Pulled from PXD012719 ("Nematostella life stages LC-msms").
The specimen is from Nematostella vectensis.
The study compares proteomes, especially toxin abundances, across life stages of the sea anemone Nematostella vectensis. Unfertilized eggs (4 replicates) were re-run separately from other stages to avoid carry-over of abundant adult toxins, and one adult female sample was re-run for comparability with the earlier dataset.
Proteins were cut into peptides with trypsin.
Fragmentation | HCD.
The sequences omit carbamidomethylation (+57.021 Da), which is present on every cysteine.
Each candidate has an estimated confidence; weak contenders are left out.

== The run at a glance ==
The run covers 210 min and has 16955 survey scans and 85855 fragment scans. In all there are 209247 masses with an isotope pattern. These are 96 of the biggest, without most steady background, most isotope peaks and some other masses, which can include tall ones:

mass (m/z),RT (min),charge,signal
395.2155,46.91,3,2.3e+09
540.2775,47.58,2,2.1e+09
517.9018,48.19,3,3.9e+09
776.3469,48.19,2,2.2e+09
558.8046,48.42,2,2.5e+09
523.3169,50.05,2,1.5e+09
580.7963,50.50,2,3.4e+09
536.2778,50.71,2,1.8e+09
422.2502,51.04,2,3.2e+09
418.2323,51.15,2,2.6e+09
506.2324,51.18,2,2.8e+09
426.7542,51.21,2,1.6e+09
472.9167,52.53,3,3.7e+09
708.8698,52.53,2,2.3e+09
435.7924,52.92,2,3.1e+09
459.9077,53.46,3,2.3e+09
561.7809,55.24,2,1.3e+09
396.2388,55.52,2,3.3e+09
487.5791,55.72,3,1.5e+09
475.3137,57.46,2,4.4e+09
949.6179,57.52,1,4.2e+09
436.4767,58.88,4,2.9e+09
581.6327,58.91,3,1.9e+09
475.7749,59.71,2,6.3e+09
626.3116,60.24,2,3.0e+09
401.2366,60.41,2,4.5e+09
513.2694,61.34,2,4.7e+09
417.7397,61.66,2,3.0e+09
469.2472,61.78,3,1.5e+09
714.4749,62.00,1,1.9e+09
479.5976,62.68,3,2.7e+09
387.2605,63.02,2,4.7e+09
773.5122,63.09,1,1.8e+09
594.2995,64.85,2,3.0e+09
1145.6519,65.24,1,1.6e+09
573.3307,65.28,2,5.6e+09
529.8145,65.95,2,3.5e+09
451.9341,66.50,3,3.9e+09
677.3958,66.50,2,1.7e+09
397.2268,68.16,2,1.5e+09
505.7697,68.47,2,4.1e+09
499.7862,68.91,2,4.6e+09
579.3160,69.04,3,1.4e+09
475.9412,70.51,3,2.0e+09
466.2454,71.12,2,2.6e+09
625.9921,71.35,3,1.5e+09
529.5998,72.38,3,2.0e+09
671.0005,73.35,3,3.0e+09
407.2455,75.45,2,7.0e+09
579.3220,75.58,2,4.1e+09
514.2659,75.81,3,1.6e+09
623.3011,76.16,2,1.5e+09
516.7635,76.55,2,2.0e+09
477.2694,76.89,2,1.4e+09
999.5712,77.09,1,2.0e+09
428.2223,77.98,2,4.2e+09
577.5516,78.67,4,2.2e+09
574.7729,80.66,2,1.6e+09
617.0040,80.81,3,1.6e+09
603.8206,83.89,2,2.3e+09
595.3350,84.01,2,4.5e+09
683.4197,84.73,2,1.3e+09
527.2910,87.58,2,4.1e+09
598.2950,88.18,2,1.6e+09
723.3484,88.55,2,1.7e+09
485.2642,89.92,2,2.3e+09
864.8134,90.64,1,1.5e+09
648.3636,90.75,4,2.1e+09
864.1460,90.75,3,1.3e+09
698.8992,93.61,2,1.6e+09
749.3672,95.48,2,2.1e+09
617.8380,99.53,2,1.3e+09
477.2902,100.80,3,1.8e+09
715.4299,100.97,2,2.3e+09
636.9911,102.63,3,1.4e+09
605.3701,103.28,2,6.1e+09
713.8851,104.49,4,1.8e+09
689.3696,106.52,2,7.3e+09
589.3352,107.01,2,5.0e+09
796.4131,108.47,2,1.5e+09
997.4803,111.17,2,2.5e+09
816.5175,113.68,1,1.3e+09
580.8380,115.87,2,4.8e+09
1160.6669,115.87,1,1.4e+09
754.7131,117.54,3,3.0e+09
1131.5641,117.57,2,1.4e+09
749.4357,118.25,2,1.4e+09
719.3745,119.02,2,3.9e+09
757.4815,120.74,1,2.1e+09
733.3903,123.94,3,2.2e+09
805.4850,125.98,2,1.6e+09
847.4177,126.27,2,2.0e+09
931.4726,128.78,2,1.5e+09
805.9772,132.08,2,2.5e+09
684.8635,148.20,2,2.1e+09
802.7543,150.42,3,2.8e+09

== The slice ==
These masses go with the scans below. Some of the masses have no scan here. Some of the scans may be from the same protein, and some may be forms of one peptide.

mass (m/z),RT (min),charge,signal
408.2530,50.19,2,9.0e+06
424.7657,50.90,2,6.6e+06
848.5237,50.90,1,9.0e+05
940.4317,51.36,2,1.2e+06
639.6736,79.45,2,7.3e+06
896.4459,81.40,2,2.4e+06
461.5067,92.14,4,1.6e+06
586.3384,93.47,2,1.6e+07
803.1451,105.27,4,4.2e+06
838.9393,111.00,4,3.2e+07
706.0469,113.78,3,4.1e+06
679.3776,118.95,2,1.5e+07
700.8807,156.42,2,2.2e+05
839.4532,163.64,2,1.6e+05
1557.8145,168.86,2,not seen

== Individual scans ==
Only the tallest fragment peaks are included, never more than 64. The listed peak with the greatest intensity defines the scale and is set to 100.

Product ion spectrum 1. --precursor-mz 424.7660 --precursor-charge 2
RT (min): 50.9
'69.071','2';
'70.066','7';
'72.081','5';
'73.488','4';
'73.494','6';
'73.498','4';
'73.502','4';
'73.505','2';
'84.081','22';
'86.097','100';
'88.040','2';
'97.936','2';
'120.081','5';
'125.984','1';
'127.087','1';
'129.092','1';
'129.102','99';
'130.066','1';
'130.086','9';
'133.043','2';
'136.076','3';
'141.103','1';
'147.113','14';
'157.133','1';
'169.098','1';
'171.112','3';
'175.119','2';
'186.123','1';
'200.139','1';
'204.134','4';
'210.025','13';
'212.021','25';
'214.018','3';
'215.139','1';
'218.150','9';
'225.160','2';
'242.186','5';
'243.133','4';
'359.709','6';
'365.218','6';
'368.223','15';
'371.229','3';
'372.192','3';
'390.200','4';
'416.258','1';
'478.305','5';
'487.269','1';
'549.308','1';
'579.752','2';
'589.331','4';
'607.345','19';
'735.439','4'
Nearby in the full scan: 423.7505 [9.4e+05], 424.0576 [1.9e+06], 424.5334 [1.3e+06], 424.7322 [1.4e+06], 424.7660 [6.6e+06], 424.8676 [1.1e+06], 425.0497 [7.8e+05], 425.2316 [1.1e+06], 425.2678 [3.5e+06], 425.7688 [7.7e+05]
Rank 1: LKELFAK (99%)
Source protein: Thioredoxin (NEMVEDRAFT_v1g236543, A7RQN2)
Peak labels:
84.081  immonium K-NH3
86.097  immonium L/I
120.081  immonium F
129.102  y1-H2O
130.086  y1-NH3
147.113  y1
200.139  y2-H2O
215.139  int EL-CO
218.150  y2
225.160  b2-NH3
242.186  b2
243.133  int EL
359.709  y6-NH3^2
365.218  y3
368.223  y6^2
371.229  b3
372.192  int ELF-H2O
390.200  int ELF
478.305  y4
589.331  y5-H2O
607.345  y5
735.439  y6

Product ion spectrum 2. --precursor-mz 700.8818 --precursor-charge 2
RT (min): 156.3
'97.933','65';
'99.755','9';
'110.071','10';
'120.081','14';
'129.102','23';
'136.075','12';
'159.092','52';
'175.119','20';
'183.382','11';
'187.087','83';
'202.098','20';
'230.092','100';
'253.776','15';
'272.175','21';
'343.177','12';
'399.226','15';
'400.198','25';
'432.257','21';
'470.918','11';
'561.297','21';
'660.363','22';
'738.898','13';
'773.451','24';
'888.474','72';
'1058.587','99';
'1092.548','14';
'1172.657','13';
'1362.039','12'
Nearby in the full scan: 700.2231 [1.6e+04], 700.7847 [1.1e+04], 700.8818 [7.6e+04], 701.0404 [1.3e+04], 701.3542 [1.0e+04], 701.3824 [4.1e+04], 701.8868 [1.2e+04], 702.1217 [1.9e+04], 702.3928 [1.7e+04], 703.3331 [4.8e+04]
Rank 1: (carb)-WIGLDLVEGTVR (90%)
Source protein: T-complex protein 1 subunit alpha (NEMVEDRAFT_v1g109595, A7S924)
Peak labels:
159.092  immonium W
175.119  y1
202.098  a1
230.092  b1
343.177  b2
399.226  int IGLD
400.198  b3
432.257  y4
561.297  y5
660.363  y6
773.451  y7
888.474  y8
1058.587  y10

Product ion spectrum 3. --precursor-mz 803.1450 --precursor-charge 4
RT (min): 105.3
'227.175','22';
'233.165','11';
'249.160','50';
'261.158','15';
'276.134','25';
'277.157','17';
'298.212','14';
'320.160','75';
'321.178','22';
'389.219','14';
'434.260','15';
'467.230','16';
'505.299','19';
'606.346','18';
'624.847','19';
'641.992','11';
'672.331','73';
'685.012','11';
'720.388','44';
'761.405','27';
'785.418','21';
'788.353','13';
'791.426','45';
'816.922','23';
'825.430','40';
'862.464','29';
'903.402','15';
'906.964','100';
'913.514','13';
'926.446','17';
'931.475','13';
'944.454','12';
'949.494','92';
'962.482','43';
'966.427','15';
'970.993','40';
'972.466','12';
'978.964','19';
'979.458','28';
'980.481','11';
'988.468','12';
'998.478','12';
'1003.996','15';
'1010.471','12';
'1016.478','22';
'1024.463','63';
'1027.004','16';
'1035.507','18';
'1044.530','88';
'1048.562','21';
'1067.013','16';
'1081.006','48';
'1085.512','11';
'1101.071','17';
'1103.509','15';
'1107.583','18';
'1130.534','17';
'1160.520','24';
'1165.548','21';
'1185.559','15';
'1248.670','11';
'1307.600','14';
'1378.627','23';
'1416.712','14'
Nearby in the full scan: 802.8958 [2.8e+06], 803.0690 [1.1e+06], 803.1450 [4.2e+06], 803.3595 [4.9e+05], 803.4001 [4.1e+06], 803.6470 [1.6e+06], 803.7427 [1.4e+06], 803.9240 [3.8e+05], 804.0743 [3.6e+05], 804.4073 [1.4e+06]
Rank 1: YIQEHMTISVDELGRDCIVSAANTALSSK selected as M+1 (99%)
Source protein: T-complex protein 1 subunit alpha (NEMVEDRAFT_v1g109595, A7S924)
Peak labels:
249.160  a2
277.157  b2
321.178  y3
434.260  y4
505.299  y5
606.346  y6
720.388  y7
791.426  y8
862.464  y9
903.402  b7
931.475  y10-H2O
944.454  b16^2
949.494  y10
998.478  b8-H2O
1003.996  y19^2
1016.478  b8
1024.463  b17^2
1044.530  y20-H2O^2
1048.562  y11
1081.006  b18^2
1085.512  b9-H2O
1103.509  b9
1130.534  b19^2
1165.548  b20-NH3^2
1185.559  b10-NH3

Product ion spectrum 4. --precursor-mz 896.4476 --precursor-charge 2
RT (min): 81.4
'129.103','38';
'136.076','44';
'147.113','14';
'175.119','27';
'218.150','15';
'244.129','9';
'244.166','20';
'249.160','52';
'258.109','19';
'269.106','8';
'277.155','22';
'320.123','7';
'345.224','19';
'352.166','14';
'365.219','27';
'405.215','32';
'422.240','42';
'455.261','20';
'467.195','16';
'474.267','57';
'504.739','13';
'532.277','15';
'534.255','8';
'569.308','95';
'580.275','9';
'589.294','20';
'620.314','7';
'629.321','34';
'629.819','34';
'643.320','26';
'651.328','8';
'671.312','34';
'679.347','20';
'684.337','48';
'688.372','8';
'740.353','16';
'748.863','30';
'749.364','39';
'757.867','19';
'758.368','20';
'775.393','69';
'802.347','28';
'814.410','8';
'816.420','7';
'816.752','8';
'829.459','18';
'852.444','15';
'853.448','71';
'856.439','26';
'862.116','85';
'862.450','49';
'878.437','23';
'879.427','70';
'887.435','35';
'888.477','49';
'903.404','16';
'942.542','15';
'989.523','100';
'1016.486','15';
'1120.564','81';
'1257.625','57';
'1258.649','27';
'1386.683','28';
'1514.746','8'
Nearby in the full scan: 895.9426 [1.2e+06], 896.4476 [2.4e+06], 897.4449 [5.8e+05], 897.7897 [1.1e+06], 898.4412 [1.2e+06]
Rank 1: YIQEHMTISVDELGR selected as M+1 (90%)
Source protein: T-complex protein 1 subunit alpha (NEMVEDRAFT_v1g109595, A7S924)
Peak labels:
136.076  immonium Y
175.119  y1
249.160  a2
258.109  int QE
269.106  int HM
277.155  b2
345.224  y3
405.215  b3
474.267  y4
534.255  b4
589.294  y5
620.314  y11-H2O^2
629.321  y11^2
629.819  y11^2 isotope
643.320  a5
671.312  b5
688.372  y6
748.863  y13-H2O^2
749.364  y13-NH3^2
757.867  y13^2
758.368  y7-NH3
775.393  y7
802.347  b6
814.410  y14^2
887.435  parent-NH3^2
888.477  y8
903.404  b7
989.523  y9
1016.486  b8
1120.564  y10
1257.625  y11
1386.683  y12
1514.746  y13

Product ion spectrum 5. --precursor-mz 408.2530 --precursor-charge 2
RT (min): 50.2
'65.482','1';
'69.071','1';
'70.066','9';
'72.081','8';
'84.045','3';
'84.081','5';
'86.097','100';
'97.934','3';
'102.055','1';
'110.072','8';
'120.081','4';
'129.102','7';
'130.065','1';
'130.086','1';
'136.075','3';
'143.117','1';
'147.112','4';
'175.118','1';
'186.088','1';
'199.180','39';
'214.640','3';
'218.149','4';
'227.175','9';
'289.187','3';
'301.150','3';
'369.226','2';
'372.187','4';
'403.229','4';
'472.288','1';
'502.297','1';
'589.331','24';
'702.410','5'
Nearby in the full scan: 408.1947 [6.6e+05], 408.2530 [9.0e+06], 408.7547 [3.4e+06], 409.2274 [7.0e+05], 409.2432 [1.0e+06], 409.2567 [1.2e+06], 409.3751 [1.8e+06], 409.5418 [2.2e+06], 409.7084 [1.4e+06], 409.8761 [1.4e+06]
Rank 1: ILSVNAAK (99%)
Source protein: T-complex protein 1 subunit alpha (NEMVEDRAFT_v1g109595, A7S924)
Peak labels:
72.081  immonium V
84.081  immonium K-NH3
86.097  immonium L/I
129.102  y1-H2O
130.086  y1-NH3
147.112  y1
186.088  int NA
199.180  a2
218.149  y2
227.175  b2
289.187  y3
301.150  int SVN
372.187  int SVNA
403.229  y4
502.297  y5
589.331  y6
702.410  y7

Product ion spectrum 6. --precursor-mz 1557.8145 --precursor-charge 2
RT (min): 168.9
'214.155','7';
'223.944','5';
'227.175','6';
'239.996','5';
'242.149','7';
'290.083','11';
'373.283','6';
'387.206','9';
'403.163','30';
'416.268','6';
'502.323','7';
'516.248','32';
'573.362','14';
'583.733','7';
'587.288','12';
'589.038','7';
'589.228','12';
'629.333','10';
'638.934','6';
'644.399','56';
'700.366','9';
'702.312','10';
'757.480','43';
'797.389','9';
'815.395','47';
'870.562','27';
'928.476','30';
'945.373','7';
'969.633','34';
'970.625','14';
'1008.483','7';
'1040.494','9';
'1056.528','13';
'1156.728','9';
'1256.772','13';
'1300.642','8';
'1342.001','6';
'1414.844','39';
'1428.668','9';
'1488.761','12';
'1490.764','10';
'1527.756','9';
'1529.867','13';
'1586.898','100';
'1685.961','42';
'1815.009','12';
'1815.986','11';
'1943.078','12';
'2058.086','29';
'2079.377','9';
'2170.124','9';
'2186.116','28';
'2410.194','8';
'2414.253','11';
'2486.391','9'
Rank 1: ILCELADLQDQEVGDGTTSVVILAAELLK selected as M+1 (99%)
Source protein: T-complex protein 1 subunit alpha (NEMVEDRAFT_v1g109595, A7S924)
Peak labels:
214.155  int LQ-CO
227.175  b2
242.149  int LQ
290.083  int CE
373.283  y3
387.206  b3
403.163  int LCE
502.323  y4
516.248  b4
573.362  y5
629.333  b5
644.399  y6
700.366  b6
757.480  y7
797.389  b7-H2O
815.395  b7
870.562  y8
928.476  b8
969.633  y9
1056.528  b9
1256.772  y12
1414.844  y14
1428.668  b12
1527.756  b13
1529.867  y15
1586.898  y16
1685.961  y17
1815.009  y18
1943.078  y19
2058.086  y20
2186.116  y21
2414.253  y23

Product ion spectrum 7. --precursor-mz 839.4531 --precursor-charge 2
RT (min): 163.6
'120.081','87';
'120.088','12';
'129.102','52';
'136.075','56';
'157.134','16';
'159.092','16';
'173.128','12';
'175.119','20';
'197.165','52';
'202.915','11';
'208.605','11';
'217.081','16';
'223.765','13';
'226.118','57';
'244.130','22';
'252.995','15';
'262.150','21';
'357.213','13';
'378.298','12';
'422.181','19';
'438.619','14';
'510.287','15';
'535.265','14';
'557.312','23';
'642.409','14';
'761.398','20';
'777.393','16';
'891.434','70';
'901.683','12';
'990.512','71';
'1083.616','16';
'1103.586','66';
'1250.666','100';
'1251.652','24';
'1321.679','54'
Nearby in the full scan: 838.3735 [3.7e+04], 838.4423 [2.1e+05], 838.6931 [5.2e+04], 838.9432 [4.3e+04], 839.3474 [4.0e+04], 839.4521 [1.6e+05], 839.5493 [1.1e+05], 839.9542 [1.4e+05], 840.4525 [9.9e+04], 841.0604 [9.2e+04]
Rank 1: GSVLAFLVNELLCSR (99%)
Source protein: DDT domain-containing protein (NEMVEDRAFT_v1g94111, A7RUU8)
Peak labels:
120.081  immonium F
175.119  y1
226.118  b3-H2O
244.130  b3
262.150  y2
357.213  b4
422.181  y3
535.265  y4
557.312  b6-H2O
777.393  y6
891.434  y7
990.512  y8
1103.586  y9
1250.666  y10
1321.679  y11

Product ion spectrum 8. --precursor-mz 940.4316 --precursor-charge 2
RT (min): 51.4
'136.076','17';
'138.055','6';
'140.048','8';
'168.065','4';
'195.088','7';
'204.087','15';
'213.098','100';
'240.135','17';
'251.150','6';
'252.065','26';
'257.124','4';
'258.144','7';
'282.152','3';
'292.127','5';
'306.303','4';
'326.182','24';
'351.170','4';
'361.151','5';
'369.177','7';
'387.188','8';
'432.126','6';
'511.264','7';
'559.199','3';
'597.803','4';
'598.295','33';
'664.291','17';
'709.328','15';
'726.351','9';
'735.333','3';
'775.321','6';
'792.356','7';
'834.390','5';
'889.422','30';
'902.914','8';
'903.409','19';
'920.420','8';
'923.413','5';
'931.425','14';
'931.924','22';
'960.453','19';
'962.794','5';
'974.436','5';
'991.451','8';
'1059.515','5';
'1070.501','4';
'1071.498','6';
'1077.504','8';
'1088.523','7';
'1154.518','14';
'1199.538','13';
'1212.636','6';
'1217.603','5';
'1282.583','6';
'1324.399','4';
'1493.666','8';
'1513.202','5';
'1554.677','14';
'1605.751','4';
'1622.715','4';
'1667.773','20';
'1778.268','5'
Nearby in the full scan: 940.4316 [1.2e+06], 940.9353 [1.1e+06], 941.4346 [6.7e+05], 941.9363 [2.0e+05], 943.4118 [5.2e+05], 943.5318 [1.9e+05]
Rank 1: KEEGGYQQAYQSGQLHG (99%)
Source protein: T-complex protein 1 subunit alpha (NEMVEDRAFT_v1g109595, A7S924)
Peak labels:
136.076  immonium Y
195.088  y2-H2O
213.098  y2
240.135  b2-H2O
251.150  int LH
257.124  int QQ
258.144  b2
292.127  int YQ
326.182  y3
369.177  b3-H2O
387.188  b3
511.264  y5
598.295  y6
664.291  b6
709.328  y7-NH3
726.351  y7
775.321  b7-NH3
792.356  b7
834.390  b15^2
889.422  y8
902.914  b16^2
920.420  b8
931.425  parent-H2O^2
931.924  parent-NH3^2
960.453  y9
974.436  b9-NH3
991.451  b9
1070.501  y10-H2O
1071.498  y10-NH3
1088.523  y10
1154.518  b10
1199.538  y11-NH3
1282.583  b11
1493.666  y14
1554.677  b14
1622.715  y15
1667.773  b15

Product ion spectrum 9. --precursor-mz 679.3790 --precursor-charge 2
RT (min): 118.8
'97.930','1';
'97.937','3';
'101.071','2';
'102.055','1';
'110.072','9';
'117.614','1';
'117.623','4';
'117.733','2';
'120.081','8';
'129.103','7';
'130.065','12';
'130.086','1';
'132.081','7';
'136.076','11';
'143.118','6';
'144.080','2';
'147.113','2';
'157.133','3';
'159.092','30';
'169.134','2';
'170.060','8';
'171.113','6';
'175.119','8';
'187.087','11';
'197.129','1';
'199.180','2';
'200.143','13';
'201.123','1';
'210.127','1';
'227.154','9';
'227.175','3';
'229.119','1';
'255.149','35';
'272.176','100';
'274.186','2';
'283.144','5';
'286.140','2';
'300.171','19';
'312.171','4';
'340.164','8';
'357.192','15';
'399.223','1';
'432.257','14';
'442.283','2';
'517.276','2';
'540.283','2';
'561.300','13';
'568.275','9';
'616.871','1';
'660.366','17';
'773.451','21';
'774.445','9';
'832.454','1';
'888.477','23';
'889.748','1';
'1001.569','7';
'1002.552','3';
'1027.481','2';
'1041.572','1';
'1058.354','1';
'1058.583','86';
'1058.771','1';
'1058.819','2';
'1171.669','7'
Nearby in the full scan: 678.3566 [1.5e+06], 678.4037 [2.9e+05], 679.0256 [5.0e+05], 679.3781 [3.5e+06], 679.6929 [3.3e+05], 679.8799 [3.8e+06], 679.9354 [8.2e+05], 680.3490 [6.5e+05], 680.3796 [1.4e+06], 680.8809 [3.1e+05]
Relative to scan 2, this peptide measures about 43.01 Da lighter. Recurring here: scan 2's y1, y4, y5, y6, y7, y8 and y10. Shifted by that mass: that scan's b2 to 300.171, b3 to 357.192.
Rank 1: WIGLDLVEGTVR (99%)
Source protein: T-complex protein 1 subunit alpha (NEMVEDRAFT_v1g109595, A7S924)
Peak labels:
102.055  immonium E
143.118  int IG-CO
159.092  immonium W
171.113  int IG
175.119  y1
201.123  int TV
229.119  int LD
272.176  a2
274.186  y2
286.140  int GLD
300.171  b2
357.192  b3
399.223  int IGLD
432.257  y4
561.300  y5
660.366  y6
773.451  y7
888.477  y8
1001.569  y9
1058.583  y10
1171.669  y11

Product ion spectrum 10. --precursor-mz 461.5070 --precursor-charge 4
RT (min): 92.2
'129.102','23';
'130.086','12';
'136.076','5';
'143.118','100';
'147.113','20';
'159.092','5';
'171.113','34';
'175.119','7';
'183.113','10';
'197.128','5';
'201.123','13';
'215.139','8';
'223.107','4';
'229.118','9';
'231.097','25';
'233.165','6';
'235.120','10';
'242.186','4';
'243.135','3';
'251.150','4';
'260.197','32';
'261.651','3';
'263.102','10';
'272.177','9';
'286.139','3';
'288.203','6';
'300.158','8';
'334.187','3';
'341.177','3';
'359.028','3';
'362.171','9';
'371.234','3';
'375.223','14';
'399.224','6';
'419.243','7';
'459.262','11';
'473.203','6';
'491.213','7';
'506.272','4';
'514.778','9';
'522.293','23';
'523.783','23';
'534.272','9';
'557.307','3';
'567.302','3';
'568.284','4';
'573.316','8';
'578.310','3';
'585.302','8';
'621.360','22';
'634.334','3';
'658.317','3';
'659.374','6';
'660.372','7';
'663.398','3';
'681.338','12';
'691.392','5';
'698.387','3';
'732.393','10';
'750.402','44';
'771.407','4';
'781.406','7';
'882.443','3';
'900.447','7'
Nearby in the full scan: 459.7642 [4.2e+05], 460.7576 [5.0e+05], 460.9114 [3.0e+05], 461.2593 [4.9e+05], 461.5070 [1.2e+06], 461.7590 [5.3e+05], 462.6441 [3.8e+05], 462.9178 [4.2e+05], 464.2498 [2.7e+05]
Rank 1: WIGLDLVEGTVRDNKK (90%)
Source protein: T-complex protein 1 subunit alpha (NEMVEDRAFT_v1g109595, A7S924)
Peak labels:
129.102  y1-H2O
130.086  y1-NH3
147.113  y1
159.092  immonium W
272.177  a2
459.262  y8^2
514.778  y9-H2O^2
523.783  y9^2
557.307  a5
573.316  y10^2
585.302  b5
660.372  y5
698.387  b6

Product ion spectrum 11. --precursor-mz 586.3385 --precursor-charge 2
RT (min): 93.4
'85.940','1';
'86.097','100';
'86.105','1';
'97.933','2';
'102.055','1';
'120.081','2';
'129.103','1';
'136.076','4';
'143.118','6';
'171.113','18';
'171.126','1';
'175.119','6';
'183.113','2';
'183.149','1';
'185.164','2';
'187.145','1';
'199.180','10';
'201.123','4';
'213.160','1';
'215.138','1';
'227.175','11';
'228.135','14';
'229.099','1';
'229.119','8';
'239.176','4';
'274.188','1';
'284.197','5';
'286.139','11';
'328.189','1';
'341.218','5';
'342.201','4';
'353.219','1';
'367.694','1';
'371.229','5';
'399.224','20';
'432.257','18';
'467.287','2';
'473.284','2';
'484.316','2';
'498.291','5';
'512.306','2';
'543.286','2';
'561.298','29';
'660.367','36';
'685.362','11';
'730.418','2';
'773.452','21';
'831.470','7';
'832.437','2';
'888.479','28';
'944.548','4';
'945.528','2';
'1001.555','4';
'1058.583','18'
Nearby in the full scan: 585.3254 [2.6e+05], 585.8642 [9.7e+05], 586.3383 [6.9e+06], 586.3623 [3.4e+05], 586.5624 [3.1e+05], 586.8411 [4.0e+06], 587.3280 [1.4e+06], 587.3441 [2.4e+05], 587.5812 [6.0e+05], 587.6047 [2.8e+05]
Compared with scan 9, the neutral mass is about 186.08 Da lighter. Recurring here: scan 9's y2, y4, y5, y6, y7, y8, y9 and y10. Moved by the same mass: scan 9's b3 to 171.113 (b2 here).
Rank 1: IGLDLVEGTVR (99%)
Source protein: T-complex protein 1 subunit alpha (NEMVEDRAFT_v1g109595, A7S924)
Peak labels:
86.097  immonium L/I
102.055  immonium E
143.118  a2
171.113  b2
175.119  y1
183.113  int TV-H2O
185.164  int LV-CO
201.123  int TV
213.160  int LV
229.119  int LD
274.188  y2
284.197  b3
286.139  int GLD
328.189  int DLV
342.201  int LDL
371.229  a4
399.224  b4
432.257  y4
484.316  a5
512.306  b5
543.286  y5-H2O
561.298  y5
660.367  y6
773.452  y7
888.479  y8
1001.555  y9
1058.583  y10

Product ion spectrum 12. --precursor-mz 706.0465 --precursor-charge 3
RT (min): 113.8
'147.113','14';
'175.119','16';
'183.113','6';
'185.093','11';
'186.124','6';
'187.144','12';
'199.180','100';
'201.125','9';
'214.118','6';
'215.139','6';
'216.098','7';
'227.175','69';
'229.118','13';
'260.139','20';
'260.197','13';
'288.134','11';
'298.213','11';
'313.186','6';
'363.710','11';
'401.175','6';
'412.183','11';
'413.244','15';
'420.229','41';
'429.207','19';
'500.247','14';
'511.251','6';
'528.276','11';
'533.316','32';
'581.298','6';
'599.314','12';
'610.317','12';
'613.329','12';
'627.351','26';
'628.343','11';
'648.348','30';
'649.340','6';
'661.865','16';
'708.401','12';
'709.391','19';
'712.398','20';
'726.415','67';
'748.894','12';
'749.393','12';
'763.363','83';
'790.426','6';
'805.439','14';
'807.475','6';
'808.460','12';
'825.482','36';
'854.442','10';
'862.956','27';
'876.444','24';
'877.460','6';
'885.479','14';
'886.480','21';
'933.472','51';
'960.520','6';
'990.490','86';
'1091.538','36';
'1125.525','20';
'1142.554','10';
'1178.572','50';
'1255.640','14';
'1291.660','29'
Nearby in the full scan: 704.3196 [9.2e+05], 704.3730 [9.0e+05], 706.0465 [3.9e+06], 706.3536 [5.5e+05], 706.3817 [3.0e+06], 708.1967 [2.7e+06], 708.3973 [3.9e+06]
Rank 1: ILASGANVVLSTGGIDDLCLK (99%)
Source protein: T-complex protein 1 subunit alpha (NEMVEDRAFT_v1g109595, A7S924)
Peak labels:
147.113  y1
183.113  int LS-H2O
186.124  int NV-CO
199.180  a2
201.125  int LS
214.118  int NV
216.098  int ASG
227.175  b2
229.118  int ID
260.197  y2
298.213  b3
313.186  int NVV
420.229  y3
533.316  y4
610.317  b7-NH3
627.351  b7
648.348  y5
708.401  b8-H2O
709.391  b8-NH3
726.415  b8
763.363  y6
807.475  b9-H2O
808.460  b9-NH3
825.482  b9
876.444  y7
933.472  y8
990.490  y9
1091.538  y10
1178.572  y11
1291.660  y12

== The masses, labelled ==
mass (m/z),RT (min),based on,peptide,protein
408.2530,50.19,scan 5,ILSVNAAK,T-complex protein 1 subunit alpha (A7S924)
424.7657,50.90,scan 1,LKELFAK,Thioredoxin (A7RQN2)
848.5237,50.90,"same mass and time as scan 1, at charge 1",LKELFAK,Thioredoxin (A7RQN2)
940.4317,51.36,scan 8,KEEGGYQQAYQSGQLHG,T-complex protein 1 subunit alpha (A7S924)
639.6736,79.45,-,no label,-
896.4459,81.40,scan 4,YIQEHMTISVDELGR selected as M+1,T-complex protein 1 subunit alpha (A7S924)
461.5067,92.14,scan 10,WIGLDLVEGTVRDNKK,T-complex protein 1 subunit alpha (A7S924)
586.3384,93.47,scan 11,IGLDLVEGTVR,T-complex protein 1 subunit alpha (A7S924)
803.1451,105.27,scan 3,YIQEHMTISVDELGRDCIVSAANTALSSK selected as M+1,T-complex protein 1 subunit alpha (A7S924)
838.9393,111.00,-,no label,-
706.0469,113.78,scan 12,ILASGANVVLSTGGIDDLCLK,T-complex protein 1 subunit alpha (A7S924)
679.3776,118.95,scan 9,WIGLDLVEGTVR,T-complex protein 1 subunit alpha (A7S924)
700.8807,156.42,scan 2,(carb)-WIGLDLVEGTVR,T-complex protein 1 subunit alpha (A7S924)
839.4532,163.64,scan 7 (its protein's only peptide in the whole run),GSVLAFLVNELLCSR,DDT domain-containing protein (A7RUU8) (rests on one peptide)
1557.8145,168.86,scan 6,ILCELADLQDQEVGDGTTSVVILAAELLK selected as M+1,T-complex protein 1 subunit alpha (A7S924)

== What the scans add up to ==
- Scans 2, 3, 4, 5, 6, 8, 9, 10, 11 and 12: 9 peptides of T-complex protein 1 subunit alpha (NEMVEDRAFT_v1g109595, A7S924). These scans cover residues 24-52, 81-109, 228-248, 401-408, 435-450 and 488-504 of its 504 residues.